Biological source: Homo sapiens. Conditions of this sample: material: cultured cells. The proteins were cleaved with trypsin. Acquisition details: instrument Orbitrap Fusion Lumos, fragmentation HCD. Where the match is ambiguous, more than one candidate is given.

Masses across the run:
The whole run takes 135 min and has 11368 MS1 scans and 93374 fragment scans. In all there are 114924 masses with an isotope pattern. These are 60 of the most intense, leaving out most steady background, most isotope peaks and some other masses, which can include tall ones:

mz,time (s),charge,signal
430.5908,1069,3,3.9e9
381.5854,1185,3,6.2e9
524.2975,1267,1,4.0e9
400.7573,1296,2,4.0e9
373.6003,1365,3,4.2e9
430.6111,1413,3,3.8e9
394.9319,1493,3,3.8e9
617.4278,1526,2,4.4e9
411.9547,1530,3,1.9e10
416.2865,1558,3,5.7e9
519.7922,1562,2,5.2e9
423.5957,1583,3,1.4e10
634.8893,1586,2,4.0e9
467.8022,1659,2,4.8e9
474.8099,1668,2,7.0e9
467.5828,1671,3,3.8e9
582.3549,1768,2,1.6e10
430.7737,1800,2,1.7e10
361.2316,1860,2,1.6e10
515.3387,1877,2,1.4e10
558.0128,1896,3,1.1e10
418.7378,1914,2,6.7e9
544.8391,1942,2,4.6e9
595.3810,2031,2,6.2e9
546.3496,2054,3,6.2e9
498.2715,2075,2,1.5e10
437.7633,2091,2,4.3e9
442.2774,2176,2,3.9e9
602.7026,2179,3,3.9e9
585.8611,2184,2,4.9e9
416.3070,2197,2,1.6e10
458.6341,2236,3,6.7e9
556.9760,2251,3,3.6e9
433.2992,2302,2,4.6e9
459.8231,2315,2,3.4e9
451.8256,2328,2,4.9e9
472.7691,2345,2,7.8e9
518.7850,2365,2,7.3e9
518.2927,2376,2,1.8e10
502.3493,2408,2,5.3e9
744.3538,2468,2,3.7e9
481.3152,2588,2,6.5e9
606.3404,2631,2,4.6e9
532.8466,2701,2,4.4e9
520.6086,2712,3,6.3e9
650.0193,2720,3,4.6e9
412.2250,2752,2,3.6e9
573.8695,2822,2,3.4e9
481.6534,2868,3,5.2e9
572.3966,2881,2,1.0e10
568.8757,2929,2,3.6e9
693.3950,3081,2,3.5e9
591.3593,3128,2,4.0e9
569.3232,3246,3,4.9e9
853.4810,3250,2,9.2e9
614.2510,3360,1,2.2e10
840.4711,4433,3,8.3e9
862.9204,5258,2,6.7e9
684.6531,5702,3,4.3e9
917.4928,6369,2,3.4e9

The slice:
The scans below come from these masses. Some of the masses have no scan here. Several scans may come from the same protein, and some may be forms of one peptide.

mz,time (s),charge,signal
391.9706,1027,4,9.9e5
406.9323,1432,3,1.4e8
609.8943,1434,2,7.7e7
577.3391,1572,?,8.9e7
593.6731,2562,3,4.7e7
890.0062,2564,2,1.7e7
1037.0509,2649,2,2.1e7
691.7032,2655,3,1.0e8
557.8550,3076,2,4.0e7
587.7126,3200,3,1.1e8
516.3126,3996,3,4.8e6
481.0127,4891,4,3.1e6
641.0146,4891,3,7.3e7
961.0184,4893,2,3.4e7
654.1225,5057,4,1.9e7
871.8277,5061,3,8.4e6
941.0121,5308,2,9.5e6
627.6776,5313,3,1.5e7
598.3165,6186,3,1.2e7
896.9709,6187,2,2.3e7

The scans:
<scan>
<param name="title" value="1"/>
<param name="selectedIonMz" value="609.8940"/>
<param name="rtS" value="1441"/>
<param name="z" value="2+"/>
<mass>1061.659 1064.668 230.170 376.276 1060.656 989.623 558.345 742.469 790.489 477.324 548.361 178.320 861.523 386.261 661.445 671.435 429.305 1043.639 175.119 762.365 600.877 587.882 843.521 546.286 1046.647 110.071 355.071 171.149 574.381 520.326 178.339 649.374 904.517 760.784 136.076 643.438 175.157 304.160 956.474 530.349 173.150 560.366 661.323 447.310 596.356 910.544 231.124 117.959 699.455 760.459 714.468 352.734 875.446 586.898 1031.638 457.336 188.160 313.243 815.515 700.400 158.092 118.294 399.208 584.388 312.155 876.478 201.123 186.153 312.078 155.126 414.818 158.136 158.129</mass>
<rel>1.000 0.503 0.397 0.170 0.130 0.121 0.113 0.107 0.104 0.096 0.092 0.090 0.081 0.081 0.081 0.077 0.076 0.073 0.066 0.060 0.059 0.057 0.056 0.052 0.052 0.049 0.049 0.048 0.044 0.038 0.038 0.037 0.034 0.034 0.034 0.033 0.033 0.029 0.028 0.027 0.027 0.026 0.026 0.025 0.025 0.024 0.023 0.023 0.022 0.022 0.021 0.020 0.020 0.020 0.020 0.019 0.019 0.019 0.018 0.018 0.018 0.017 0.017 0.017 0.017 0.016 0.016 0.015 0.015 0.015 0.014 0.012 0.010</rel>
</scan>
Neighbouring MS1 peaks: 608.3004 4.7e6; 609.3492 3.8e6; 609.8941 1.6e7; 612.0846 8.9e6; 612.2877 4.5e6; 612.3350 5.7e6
Peak assignments: 230.170 [tag ion], 376.276 [y1], 558.345 [b3], 742.469 [b5], 790.489 [y5], 477.324 [y2], 548.361 [y3], 661.445 [y4], 671.435 [b4], 429.305 [b2], 843.521 [b6], 574.381 [y6²⁺], 643.438 [y4-H2O], 530.349 [a3], 714.468 [a5], 815.515 [a6]
Hits:
#1 AK[TMT6plex]ELATK[TMT6plex]	99%
Protein: Large ribosomal subunit protein eL8 (RPL7A, P62424)

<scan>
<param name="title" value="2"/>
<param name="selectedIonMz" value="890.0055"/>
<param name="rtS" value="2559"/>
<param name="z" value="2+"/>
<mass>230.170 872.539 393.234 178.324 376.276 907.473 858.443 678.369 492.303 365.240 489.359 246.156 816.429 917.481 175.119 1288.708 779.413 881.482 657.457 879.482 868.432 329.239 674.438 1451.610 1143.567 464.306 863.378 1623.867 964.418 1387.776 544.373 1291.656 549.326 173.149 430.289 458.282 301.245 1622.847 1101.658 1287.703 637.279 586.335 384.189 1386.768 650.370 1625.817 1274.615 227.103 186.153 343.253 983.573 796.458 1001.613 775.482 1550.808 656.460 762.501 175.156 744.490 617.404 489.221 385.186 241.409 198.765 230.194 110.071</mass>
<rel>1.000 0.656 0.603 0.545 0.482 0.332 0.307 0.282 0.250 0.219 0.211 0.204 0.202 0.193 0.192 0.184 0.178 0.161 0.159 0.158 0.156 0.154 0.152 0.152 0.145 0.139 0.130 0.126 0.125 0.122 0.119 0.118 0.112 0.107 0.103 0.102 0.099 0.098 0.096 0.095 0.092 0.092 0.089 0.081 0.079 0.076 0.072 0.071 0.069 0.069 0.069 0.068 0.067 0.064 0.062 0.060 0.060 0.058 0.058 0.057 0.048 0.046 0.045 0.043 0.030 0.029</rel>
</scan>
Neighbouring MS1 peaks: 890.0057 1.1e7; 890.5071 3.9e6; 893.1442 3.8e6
Peak assignments: 230.170 [tag ion], 872.539 [y6], 393.234 [b1], 376.276 [y1], 907.473 [b6], 678.369 [b4], 492.303 [b2], 365.240 [a1], 489.359 [y2], 779.413 [b5], 881.482 [precursor-NH3²⁺], 879.482 [a6], 674.438 [y4], 464.306 [a2], 1387.776 [y11+i], 549.326 [b3], 1101.658 [y8], 1287.703 [y10], 384.189 [int(QPTG)], 1386.768 [y11], 650.370 [a4], 983.573 [y7-NH3], 775.482 [y5]
Hits:
#1 [TMT6plex]-YVGETQPTGQIK[TMT6plex]	99%
Protein: Deoxynucleoside triphosphate triphosphohydrolase SAMHD1 (SAMHD1, Q9Y3Z3)
Looks chimeric with: [TMT6plex]-VEQTETPEMMEAR [z=2] - 175.119 [y1], 246.156 [y2], 458.282 [b2], 637.279 [y5], 816.429 [b5], 863.378 [y7], 917.481 [b6], 964.418 [y8], 1143.567 [b8], 1274.615 [b9], 1451.610 [y12]

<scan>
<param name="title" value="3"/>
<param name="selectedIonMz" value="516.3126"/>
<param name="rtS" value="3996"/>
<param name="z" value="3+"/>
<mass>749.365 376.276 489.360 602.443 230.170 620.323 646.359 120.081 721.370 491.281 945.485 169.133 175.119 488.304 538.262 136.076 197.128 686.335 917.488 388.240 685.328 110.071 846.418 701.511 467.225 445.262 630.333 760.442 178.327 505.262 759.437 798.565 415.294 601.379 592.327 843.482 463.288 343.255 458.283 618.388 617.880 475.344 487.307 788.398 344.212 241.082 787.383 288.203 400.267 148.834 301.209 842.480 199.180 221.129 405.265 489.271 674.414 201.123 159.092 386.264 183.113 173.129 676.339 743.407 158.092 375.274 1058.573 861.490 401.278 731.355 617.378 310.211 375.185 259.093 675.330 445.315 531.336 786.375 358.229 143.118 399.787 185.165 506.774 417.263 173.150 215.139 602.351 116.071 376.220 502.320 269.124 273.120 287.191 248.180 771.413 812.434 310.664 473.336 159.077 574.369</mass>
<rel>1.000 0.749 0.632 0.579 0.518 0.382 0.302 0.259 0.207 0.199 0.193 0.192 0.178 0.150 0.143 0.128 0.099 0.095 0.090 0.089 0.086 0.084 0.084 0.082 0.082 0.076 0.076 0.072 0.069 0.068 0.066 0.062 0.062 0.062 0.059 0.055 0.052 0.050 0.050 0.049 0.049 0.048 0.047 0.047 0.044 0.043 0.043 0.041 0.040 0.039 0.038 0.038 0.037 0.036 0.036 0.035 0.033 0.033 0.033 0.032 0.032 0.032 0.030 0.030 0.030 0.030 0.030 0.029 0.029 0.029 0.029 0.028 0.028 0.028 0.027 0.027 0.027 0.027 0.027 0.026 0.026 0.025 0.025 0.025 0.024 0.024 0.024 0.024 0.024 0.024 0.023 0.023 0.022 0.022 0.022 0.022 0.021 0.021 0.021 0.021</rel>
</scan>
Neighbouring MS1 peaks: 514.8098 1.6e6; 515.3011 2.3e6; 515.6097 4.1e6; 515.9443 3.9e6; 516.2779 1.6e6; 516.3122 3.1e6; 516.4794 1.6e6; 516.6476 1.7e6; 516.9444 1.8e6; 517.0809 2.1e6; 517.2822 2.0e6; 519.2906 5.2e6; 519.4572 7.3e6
Peak assignments: 749.365 [b5], 376.276 [y1], 489.360 [y2], 602.443 [y3], 230.170 [tag ion], 620.323 [b4], 120.081 [imm. F], 721.370 [a5], 491.281 [b3], 945.485 [b7], 169.133 [int(PV-CO)], 197.128 [int(PV)], 917.488 [a7], 846.418 [b6], 701.511 [y4], 798.565 [y5], 592.327 [a4], 463.288 [a3], 344.212 [b2], 241.082 [int(EE-H2O)], 1058.573 [b8], 731.355 [b5-H2O], 310.211 [int(PVL)], 259.093 [int(EE)], 399.787 [y5²⁺], 287.191 [b1]
Hits:
#1 [TMT6plex]-GGFEEPVLLK[TMT6plex]	99%
Protein: Deoxynucleoside triphosphate triphosphohydrolase SAMHD1 (SAMHD1, Q9Y3Z3)
Looks chimeric with: [TMT6plex]-LTSDLTFAYER [z=3] - 175.119 [y1], 467.225 [y3], 531.336 [b3], 538.262 [y4], 646.359 [b4], 685.328 [y5], 786.375 [y6]

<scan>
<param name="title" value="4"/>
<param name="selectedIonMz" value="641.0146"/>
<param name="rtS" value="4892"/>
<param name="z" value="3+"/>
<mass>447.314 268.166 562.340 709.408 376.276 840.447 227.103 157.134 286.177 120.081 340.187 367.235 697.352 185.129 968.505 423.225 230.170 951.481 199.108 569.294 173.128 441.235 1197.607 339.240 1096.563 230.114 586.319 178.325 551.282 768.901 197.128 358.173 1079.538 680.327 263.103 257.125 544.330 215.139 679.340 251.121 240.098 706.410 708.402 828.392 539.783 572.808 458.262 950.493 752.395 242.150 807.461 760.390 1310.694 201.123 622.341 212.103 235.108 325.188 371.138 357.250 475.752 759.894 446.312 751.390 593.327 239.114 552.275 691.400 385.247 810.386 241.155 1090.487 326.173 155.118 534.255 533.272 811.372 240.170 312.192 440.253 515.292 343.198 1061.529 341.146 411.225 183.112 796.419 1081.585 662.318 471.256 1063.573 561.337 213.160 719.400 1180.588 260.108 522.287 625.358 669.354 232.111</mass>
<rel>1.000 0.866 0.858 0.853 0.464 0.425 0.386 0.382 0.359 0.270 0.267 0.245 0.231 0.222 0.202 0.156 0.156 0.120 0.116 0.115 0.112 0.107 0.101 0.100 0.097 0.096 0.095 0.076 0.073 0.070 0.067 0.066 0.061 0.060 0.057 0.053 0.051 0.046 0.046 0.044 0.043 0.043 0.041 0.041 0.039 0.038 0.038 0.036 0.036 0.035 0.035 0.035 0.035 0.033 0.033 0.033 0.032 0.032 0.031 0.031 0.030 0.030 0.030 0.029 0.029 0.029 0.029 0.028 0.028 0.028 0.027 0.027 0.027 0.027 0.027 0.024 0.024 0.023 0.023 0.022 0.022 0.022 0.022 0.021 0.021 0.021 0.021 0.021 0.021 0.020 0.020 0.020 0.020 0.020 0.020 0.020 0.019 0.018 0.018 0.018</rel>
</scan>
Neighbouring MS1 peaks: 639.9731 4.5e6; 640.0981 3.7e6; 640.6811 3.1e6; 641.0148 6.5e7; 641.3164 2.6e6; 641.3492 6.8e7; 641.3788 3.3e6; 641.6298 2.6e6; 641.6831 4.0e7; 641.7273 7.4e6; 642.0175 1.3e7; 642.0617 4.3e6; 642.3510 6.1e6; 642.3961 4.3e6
Peak assignments: 447.314 [y2], 268.166 [b3-H2O], 562.340 [y3], 709.408 [y4], 376.276 [y1], 840.447 [y5], 227.103 [int(PE)], 157.134 [a2], 286.177 [b3], 120.081 [imm. F], 340.187 [int(PEL)], 367.235 [b4-H2O], 697.352 [int(PELTQQ)], 185.129 [b2], 968.505 [y6], 230.170 [tag ion], 951.481 [y6-NH3], 199.108 [int(PE-CO)], 569.294 [int(PELTQ)], 173.128 [int(TV-CO)], 441.235 [int(PELT)], 1197.607 [y8], 1096.563 [y7], 230.114 [int(TQ)], 768.901 [y11²⁺], 197.128 [int(VP)], 358.173 [int(TQQ)], 1079.538 [y7-NH3], 263.103 [int(FD)], 257.125 [int(QQ)], 544.330 [y3-H2O], 215.139 [int(LT)], 706.410 [b7-H2O], 539.783 [y7-H2O²⁺], 950.493 [y6-H2O], 807.461 [b8-H2O], 760.390 [y11-NH3²⁺], 1310.694 [y9], 201.123 [int(TV)], 212.103 [int(TQ-H2O)], 235.108 [int(FD-CO)], 325.188 [int(LTQ-H2O)], 357.250 [a4], 475.752 [y6-H2O²⁺], 759.894 [y11-H2O²⁺], 593.327 [b6-H2O], 691.400 [y4-H2O], 385.247 [b4], 326.173 [int(VPE)], 343.198 [int(LTQ)], 183.112 [int(TV-H2O)], 1081.585 [b10], 471.256 [int(LTQQ)], 1063.573 [b10-H2O], 1180.588 [y8-NH3], 260.108 [int(QM)], 232.111 [int(QM-CO)]
Hits:
#1 ALTVPELTQQMFDAK[TMT6plex]	99%
Protein: Tubulin beta-4B chain (TUBB4B, P68371) (or a close relative)

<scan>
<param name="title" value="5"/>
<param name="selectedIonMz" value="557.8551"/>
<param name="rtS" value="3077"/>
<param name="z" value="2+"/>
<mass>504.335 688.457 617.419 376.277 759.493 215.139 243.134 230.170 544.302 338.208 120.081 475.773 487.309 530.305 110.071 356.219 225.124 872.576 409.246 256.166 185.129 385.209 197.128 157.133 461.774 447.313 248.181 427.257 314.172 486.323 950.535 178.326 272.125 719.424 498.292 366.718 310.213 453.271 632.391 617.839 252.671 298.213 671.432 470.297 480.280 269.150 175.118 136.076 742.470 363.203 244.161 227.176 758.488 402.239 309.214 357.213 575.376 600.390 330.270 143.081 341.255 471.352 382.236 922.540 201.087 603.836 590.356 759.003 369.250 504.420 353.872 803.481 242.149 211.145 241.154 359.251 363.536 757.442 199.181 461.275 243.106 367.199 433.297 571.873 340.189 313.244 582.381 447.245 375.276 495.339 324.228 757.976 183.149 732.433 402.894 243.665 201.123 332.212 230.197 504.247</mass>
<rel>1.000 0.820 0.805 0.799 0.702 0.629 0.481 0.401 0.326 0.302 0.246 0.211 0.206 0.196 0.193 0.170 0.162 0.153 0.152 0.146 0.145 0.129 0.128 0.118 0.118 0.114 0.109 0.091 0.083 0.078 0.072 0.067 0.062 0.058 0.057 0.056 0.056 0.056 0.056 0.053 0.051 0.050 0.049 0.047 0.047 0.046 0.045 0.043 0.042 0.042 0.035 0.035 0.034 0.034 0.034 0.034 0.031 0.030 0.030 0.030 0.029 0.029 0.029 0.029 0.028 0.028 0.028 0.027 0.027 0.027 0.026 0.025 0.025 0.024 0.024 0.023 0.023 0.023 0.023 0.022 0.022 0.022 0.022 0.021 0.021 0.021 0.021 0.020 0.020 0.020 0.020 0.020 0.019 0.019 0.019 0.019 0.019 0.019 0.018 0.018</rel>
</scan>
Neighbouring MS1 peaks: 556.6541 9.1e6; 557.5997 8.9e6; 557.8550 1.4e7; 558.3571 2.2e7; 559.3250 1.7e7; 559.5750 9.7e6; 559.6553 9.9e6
Peak assignments: 504.335 [y2], 688.457 [y4], 617.419 [y3], 376.277 [y1], 759.493 [y5], 215.139 [a2], 243.134 [b2], 230.170 [tag ion], 338.208 [b3-H2O], 487.309 [y2-NH3], 356.219 [b3], 225.124 [b2-H2O], 872.576 [y6], 409.246 [b4-H2O], 256.166 [int(LAA)], 185.129 [int(LA)], 157.133 [int(LA-CO)], 427.257 [b4], 486.323 [y2-H2O], 498.292 [b5], 298.213 [int(LLA)], 671.432 [y4-NH3], 470.297 [a5], 480.280 [b5-H2O], 742.470 [y5-NH3], 227.176 [int(LL)], 600.390 [y3-NH3], 143.081 [int(AA)], 369.250 [int(LLAA)], 242.149 [int(LQ)], 359.251 [y1-NH3], 199.181 [int(LL-CO)]
Hits:
#1 ELLAALQK[TMT6plex]	99%
Protein: Calcium homeostasis endoplasmic reticulum protein (CHERP, Q8IWX8)

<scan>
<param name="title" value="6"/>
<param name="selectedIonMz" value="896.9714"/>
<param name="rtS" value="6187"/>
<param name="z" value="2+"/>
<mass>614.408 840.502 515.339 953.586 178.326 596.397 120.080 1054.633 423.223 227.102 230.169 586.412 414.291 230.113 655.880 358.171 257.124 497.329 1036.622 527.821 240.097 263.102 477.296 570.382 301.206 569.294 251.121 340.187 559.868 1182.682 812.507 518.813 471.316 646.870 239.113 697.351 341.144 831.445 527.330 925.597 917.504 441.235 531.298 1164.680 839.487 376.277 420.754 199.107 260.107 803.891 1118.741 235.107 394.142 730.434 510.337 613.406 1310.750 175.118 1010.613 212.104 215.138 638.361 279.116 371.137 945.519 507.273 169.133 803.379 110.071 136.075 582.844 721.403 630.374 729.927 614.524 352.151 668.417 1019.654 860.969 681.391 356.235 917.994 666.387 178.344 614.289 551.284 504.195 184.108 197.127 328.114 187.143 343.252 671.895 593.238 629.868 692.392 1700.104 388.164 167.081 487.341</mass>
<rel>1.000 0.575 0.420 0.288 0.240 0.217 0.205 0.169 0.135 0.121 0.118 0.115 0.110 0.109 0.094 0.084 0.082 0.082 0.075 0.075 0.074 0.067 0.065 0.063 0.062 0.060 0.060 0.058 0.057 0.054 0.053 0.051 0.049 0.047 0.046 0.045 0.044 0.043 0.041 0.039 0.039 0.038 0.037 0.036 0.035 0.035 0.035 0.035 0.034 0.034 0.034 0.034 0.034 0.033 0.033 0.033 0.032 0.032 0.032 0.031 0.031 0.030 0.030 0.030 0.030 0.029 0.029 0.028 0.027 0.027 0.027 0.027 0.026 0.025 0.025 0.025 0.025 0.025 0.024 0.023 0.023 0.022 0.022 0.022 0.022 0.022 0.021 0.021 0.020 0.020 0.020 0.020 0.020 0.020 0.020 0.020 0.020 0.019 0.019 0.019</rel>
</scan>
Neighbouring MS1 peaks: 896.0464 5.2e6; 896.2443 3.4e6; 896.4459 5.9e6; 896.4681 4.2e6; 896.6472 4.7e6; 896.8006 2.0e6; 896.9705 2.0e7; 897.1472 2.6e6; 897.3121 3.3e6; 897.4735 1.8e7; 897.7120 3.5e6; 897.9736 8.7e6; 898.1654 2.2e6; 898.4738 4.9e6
Peak assignments: 614.408 [b4], 840.502 [b6], 515.339 [b3], 953.586 [b7], 596.397 [b4-H2O], 120.080 [imm. F], 1054.633 [b8], 227.102 [int(PE)], 230.169 [tag ion], 586.412 [a4], 414.291 [b2], 230.113 [int(TQ)], 358.171 [int(TQQ)], 257.124 [int(QQ)], 497.329 [b3-H2O], 1036.622 [b8-H2O], 263.102 [int(FD)], 301.206 [b1], 569.294 [int(PELTQ)], 251.121 [int(MF-CO)], 340.187 [int(PEL)], 1182.682 [b9], 812.507 [a6], 697.351 [int(PELTQQ)], 925.597 [a7], 441.235 [int(PELT)], 1164.680 [b9-H2O], 199.107 [int(PE-CO)], 260.107 [int(QM)], 235.107 [int(FD-CO)], 394.142 [int(MFD)], 1310.750 [b10], 212.104 [int(TQ-H2O)], 215.138 [int(LT)], 279.116 [int(MF)], 169.133 [int(VP-CO)], 352.151 [y3], 197.127 [int(VP)], 187.143 [int(LT-CO)], 593.238 [y5-H2O], 388.164 [int(QQM)], 487.341 [a3]
Hits:
#1 [TMT6plex]-ALTVPELTQQMFDA	99%
Protein: Tubulin beta-4B chain (TUBB4B, P68371) (or a close relative)

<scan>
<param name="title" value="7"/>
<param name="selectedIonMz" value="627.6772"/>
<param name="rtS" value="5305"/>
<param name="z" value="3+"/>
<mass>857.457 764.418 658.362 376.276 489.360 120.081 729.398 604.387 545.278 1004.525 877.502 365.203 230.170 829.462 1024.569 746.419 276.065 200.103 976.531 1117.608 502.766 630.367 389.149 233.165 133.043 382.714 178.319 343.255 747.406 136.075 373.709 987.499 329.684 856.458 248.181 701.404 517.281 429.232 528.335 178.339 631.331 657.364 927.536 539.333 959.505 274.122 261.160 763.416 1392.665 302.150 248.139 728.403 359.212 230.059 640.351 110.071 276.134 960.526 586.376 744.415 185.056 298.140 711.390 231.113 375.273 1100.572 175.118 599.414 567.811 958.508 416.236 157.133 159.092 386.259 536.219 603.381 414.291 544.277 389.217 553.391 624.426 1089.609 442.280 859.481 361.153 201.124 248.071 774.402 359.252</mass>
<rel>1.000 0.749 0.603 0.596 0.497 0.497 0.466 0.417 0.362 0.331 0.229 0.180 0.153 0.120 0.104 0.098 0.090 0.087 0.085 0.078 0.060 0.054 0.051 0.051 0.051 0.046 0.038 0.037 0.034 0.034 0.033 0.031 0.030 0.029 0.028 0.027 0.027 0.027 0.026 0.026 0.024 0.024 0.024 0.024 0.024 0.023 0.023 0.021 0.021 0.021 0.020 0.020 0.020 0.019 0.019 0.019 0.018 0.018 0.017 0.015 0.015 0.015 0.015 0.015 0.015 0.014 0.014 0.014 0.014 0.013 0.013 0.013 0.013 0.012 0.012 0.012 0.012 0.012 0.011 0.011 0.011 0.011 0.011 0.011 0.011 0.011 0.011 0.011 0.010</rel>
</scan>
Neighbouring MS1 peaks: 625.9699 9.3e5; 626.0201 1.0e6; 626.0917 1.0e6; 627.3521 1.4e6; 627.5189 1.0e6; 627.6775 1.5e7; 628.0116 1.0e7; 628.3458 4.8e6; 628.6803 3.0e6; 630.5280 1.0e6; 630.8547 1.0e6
Peak assignments: 857.457 [b6], 764.418 [y4], 658.362 [b4], 376.276 [y1], 489.360 [y2], 120.081 [imm. F], 729.398 [b5], 604.387 [y3], 545.278 [b3], 1004.525 [b7], 877.502 [y5], 230.170 [tag ion], 829.462 [a6], 1024.569 [y6], 276.065 [int(C[Carbamidomethyl]D)], 200.103 [int(AQ)], 976.531 [a7], 1117.608 [b8], 630.367 [a4], 389.149 [int(LC[Carbamidomethyl]D)], 233.165 [int(FL-CO)], 133.043 [imm. C(cam)], 382.714 [y4²⁺], 373.709 [y4-H2O²⁺], 987.499 [b7-NH3], 701.404 [a5], 517.281 [a3], 274.122 [int(LC[Carbamidomethyl])], 261.160 [int(FL)], 1392.665 [b10], 248.139 [int(QF-CO)], 359.212 [b1], 640.351 [b4-H2O], 276.134 [int(QF)], 586.376 [y3-H2O], 711.390 [b5-H2O], 567.811 [y7-H2O²⁺], 416.236 [b2], 536.219 [int(FLC[Carbamidomethyl]D)], 389.217 [int(QFL)], 1089.609 [a8], 248.071 [int(C[Carbamidomethyl]D-CO)], 359.252 [y1-NH3]
Hits:
#1 [TMT6plex]-EGEIAQFLC[Carbamidomethyl]DIK[TMT6plex]	99%
Protein: AH receptor-interacting protein (AIP, O00170)

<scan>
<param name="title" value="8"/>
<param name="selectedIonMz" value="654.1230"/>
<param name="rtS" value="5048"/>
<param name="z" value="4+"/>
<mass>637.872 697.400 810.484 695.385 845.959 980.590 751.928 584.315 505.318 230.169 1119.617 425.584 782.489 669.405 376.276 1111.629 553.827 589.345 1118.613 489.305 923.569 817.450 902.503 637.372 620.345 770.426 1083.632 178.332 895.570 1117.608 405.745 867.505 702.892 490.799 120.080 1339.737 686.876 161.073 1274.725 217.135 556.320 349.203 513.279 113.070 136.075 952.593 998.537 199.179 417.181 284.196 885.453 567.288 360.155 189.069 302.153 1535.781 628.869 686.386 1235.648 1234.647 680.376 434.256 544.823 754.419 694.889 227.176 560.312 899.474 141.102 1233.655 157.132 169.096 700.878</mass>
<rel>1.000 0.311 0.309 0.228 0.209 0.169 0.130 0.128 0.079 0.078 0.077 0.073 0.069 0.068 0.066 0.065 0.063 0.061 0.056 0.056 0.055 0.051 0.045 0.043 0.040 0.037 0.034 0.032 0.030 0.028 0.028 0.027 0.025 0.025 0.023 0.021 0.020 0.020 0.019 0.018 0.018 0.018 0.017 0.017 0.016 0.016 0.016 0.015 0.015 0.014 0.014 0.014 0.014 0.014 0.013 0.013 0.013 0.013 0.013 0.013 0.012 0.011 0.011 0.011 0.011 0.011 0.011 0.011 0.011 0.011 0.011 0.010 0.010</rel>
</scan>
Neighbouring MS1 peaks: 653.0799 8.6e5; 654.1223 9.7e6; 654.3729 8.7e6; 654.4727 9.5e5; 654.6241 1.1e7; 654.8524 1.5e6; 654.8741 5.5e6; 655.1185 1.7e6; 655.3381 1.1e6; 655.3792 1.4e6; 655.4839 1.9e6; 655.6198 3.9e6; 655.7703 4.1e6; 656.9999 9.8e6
Peak assignments: 637.872 [y7²⁺], 697.400 [b6], 810.484 [b7], 695.385 [y8²⁺], 845.959 [y11²⁺], 980.590 [b9], 751.928 [y9²⁺], 584.315 [b5], 505.318 [y2], 230.169 [tag ion], 425.584 [y7³⁺], 782.489 [a7], 669.405 [a6], 376.276 [y1], 1111.629 [b10], 553.827 [y5²⁺], 589.345 [y6²⁺], 489.305 [y4²⁺], 923.569 [b8], 817.450 [y10²⁺], 902.503 [y12²⁺], 620.345 [y3], 770.426 [int(PAEK[TMT6plex]D)], 1083.632 [a10], 895.570 [a8], 405.745 [b7²⁺], 490.799 [b9²⁺], 1339.737 [b12], 686.876 [y8-NH3²⁺], 161.073 [int(GM-CO)], 556.320 [b10²⁺], 349.203 [b6²⁺], 513.279 [b4], 952.593 [a9], 199.179 [int(IL-CO)], 417.181 [int(GMLD)], 284.196 [int(LLG)], 567.288 [b5-NH3], 189.069 [int(GM)], 302.153 [int(LGM)], 628.869 [y7-H2O²⁺], 686.386 [y8-H2O²⁺], 680.376 [b6-NH3], 544.823 [y5-H2O²⁺], 754.419 [b14²⁺], 227.176 [int(IL)], 899.474 [int(PAEK[TMT6plex]DE)], 141.102 [int(PA-CO)], 169.096 [int(PA)]
Hits:
#1 NRELAILLGMLDPAEK[TMT6plex]DEK[TMT6plex]	99%
Protein: Peroxiredoxin-6 (PRDX6, P30041)

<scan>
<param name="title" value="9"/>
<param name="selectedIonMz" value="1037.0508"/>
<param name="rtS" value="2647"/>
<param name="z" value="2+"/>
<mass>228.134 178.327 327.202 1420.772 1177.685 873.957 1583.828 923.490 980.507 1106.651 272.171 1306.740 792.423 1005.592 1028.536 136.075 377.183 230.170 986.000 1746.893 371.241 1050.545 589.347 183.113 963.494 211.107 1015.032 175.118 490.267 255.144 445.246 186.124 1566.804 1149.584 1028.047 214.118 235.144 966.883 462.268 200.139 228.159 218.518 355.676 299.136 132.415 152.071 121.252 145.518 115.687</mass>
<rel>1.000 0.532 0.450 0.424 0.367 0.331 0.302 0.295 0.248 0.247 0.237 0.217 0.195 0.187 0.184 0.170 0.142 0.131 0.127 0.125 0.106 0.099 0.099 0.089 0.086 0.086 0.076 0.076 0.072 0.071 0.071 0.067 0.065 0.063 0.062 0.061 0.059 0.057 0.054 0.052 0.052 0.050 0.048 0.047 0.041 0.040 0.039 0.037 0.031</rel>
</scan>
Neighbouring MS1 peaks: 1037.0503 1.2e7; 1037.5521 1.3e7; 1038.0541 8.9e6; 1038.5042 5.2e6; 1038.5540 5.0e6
Peak assignments: 228.134 [b2], 327.202 [b3], 1420.772 [y11], 1177.685 [y9], 873.957 [y13²⁺], 1583.828 [y12], 923.490 [y14²⁺], 980.507 [y15²⁺], 1106.651 [y8], 272.171 [y2], 1306.740 [y10], 792.423 [y12²⁺], 1005.592 [y7], 1028.536 [precursor-NH3²⁺], 136.075 [imm. Y], 377.183 [int(NVY)], 230.170 [tag ion], 1746.893 [y13], 371.241 [y3], 589.347 [y9²⁺], 211.107 [b2-NH3], 175.118 [y1], 490.267 [b4], 255.144 [y2-NH3], 186.124 [int(NV-CO)], 1566.804 [y12-NH3], 1028.047 [precursor-H2O²⁺], 214.118 [int(NV)], 462.268 [a4], 200.139 [a2]
Hits:
#1 INVYYNEATGGK[TMT6plex]YVPR	99%
Protein: Tubulin beta-4B chain (TUBB4B, P68371)

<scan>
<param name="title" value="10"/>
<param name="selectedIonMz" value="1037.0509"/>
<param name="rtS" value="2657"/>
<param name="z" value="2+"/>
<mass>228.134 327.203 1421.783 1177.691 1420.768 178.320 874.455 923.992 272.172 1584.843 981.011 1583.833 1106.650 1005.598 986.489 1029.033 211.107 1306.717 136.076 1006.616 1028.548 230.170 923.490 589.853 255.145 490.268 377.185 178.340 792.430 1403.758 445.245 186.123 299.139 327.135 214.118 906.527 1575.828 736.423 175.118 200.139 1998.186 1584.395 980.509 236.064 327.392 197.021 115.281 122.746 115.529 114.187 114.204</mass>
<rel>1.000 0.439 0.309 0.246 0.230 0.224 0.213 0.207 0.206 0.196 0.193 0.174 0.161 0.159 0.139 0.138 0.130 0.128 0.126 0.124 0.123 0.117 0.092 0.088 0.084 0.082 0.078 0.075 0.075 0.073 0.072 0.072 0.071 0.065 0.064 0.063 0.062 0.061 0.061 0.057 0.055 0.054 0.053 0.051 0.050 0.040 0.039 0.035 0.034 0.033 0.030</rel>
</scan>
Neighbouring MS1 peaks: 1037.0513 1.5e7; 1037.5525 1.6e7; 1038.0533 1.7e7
Same precursor as scan 9 and at about the same time. Shared peaks include scan 9's y8, y9, y10, y11, y12, y12²⁺, y14²⁺ and y15²⁺.
Peak assignments: 228.134 [b2], 327.203 [b3], 1421.783 [y11+i], 1177.691 [y9], 1420.768 [y11], 272.172 [y2], 1584.843 [y12+i], 1583.833 [y12], 1106.650 [y8], 1005.598 [y7], 211.107 [b2-NH3], 1306.717 [y10], 136.076 [imm. Y], 1028.548 [precursor-NH3²⁺], 230.170 [tag ion], 923.490 [y14²⁺], 255.145 [y2-NH3], 490.268 [b4], 792.430 [y12²⁺], 1403.758 [y11-NH3], 186.123 [int(NV-CO)], 299.139 [int(YY-CO)], 327.135 [int(YY)], 214.118 [int(NV)], 175.118 [y1], 200.139 [a2], 980.509 [y15²⁺]
Hits:
#1 INVYYNEATGGK[TMT6plex]YVPR	99%
Protein: Tubulin beta-4B chain (TUBB4B, P68371)

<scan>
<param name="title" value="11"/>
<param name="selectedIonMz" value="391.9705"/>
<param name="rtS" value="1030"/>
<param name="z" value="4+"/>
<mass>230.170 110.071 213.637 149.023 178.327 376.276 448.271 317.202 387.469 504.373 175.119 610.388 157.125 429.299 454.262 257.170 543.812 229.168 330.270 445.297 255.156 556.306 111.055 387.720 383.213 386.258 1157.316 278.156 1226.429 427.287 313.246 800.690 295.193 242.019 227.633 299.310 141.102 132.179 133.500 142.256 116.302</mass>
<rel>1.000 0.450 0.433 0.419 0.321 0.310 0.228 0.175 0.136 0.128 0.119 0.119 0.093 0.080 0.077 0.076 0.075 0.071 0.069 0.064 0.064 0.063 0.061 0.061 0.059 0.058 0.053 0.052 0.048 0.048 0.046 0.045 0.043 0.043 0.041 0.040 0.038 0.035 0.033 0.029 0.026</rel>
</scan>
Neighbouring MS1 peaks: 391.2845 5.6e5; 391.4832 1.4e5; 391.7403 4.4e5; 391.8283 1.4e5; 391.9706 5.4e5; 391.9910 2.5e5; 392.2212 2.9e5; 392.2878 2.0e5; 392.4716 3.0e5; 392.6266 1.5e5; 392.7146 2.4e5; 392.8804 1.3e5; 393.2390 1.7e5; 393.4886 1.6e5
Peak assignments: 230.170 [tag ion], 110.071 [imm. H], 376.276 [y1], 448.271 [y5²⁺], 317.202 [b1], 387.469 [precursor-H2O⁴⁺], 610.388 [y3], 454.262 [b2], 257.170 [y2²⁺], 556.306 [y7²⁺], 387.720 [precursor-H2O⁴⁺+i], 278.156 [b3²⁺], 227.633 [b2²⁺]
Hits:
#1 [TMT6plex]-SHTDERPHK[TMT6plex]	99%
Protein: Transcriptional repressor CTCF (CTCF, P49711)

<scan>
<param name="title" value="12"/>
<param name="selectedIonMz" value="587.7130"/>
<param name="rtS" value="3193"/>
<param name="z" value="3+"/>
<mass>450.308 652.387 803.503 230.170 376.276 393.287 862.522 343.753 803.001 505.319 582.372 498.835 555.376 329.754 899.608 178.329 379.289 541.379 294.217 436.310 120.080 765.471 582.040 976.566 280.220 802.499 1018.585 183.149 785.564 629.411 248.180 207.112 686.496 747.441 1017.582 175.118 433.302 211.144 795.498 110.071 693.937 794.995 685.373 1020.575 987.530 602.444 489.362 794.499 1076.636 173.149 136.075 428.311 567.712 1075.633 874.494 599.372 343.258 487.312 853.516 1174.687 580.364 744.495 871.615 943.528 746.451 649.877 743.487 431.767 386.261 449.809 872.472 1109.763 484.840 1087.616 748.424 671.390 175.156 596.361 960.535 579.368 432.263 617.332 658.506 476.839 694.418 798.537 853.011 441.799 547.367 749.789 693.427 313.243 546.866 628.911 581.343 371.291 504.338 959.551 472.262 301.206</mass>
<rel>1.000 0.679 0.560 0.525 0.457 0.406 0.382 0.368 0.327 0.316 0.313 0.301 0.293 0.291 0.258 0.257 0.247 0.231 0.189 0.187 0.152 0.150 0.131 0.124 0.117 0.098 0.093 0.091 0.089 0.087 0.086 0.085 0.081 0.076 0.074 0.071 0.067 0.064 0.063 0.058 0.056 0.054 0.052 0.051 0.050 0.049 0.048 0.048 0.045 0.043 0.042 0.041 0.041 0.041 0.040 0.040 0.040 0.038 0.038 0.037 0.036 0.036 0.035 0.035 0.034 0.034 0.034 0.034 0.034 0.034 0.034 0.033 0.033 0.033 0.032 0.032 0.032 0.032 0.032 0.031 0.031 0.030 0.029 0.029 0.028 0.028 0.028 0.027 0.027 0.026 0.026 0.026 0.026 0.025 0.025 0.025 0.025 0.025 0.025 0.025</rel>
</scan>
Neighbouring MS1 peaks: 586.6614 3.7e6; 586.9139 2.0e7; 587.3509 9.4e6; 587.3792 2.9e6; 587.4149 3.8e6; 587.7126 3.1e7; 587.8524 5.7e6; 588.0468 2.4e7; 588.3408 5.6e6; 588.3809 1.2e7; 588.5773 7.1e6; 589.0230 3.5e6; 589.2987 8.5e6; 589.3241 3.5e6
Peak assignments: 450.308 [b4²⁺], 652.387 [y3], 230.170 [tag ion], 376.276 [y1], 393.287 [b3²⁺], 862.522 [y5], 343.753 [b2²⁺], 505.319 [y2], 498.835 [b5²⁺], 555.376 [b6²⁺], 899.608 [b4], 294.217 [b1²⁺], 120.080 [imm. F], 765.471 [y4], 582.040 [precursor-NH3³⁺], 976.566 [y6], 183.149 [int(PL-CO)], 785.564 [b3], 686.496 [b2], 211.144 [int(PL)], 1076.636 [y7+i], 1075.633 [y7], 487.312 [y2-H2O], 871.615 [a4], 431.767 [y5²⁺], 658.506 [a2], 441.799 [b4-NH3²⁺], 547.367 [b6-NH3²⁺+i], 693.427 [b8²⁺], 546.866 [b6-NH3²⁺], 628.911 [b7²⁺]
Hits:
#1 [TMT6plex]-K[TMT6plex]VVNPLFEK[TMT6plex]	99%
Protein: Large ribosomal subunit protein eL8 (RPL7A, P62424)

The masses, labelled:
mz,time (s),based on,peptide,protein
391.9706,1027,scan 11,[TMT6plex]-SHTDERPHK[TMT6plex],CTCF
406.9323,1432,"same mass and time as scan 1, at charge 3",AK[TMT6plex]ELATK[TMT6plex],RPL7A
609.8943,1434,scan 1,AK[TMT6plex]ELATK[TMT6plex],RPL7A
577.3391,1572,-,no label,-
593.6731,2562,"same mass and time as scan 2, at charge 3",[TMT6plex]-YVGETQPTGQIK[TMT6plex],SAMHD1
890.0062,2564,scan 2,[TMT6plex]-YVGETQPTGQIK[TMT6plex],SAMHD1
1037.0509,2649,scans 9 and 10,INVYYNEATGGK[TMT6plex]YVPR,TUBB4B
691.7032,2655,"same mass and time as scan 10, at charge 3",INVYYNEATGGK[TMT6plex]YVPR,TUBB4B
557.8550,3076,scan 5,ELLAALQK[TMT6plex],CHERP
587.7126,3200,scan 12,[TMT6plex]-K[TMT6plex]VVNPLFEK[TMT6plex],RPL7A
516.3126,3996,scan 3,[TMT6plex]-GGFEEPVLLK[TMT6plex],SAMHD1
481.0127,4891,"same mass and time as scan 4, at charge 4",ALTVPELTQQMFDAK[TMT6plex],TUBB4B (or a close relative)
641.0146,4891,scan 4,ALTVPELTQQMFDAK[TMT6plex],TUBB4B (or a close relative)
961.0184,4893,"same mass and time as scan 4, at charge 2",ALTVPELTQQMFDAK[TMT6plex],TUBB4B (or a close relative)
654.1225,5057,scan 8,NRELAILLGMLDPAEK[TMT6plex]DEK[TMT6plex],PRDX6
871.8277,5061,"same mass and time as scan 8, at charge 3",NRELAILLGMLDPAEK[TMT6plex]DEK[TMT6plex],PRDX6
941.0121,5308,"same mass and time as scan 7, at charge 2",[TMT6plex]-EGEIAQFLC[Carbamidomethyl]DIK[TMT6plex],AIP
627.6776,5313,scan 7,[TMT6plex]-EGEIAQFLC[Carbamidomethyl]DIK[TMT6plex],AIP
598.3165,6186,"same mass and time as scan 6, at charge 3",[TMT6plex]-ALTVPELTQQMFDA,TUBB4B (or a close relative)
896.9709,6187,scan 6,[TMT6plex]-ALTVPELTQQMFDA,TUBB4B (or a close relative)

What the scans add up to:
- Scans 1 and 12: 2 peptides of Large ribosomal subunit protein eL8 (RPL7A, P62424). These scans cover residues 26-34 and 258-264 of its 266 residues.
- Scans 2 and 3: 2 peptides of Deoxynucleoside triphosphate triphosphohydrolase SAMHD1 (SAMHD1, Q9Y3Z3). These scans cover residues 57-66 and 456-467 of its 626 residues.
- Scans 4, 6, 9 and 10: 3 peptides of Tubulin beta-4B chain (TUBB4B, P68371). These scans cover residues 47-62 and 283-297 of its 445 residues. 2 of the peptides could also come from a close relative.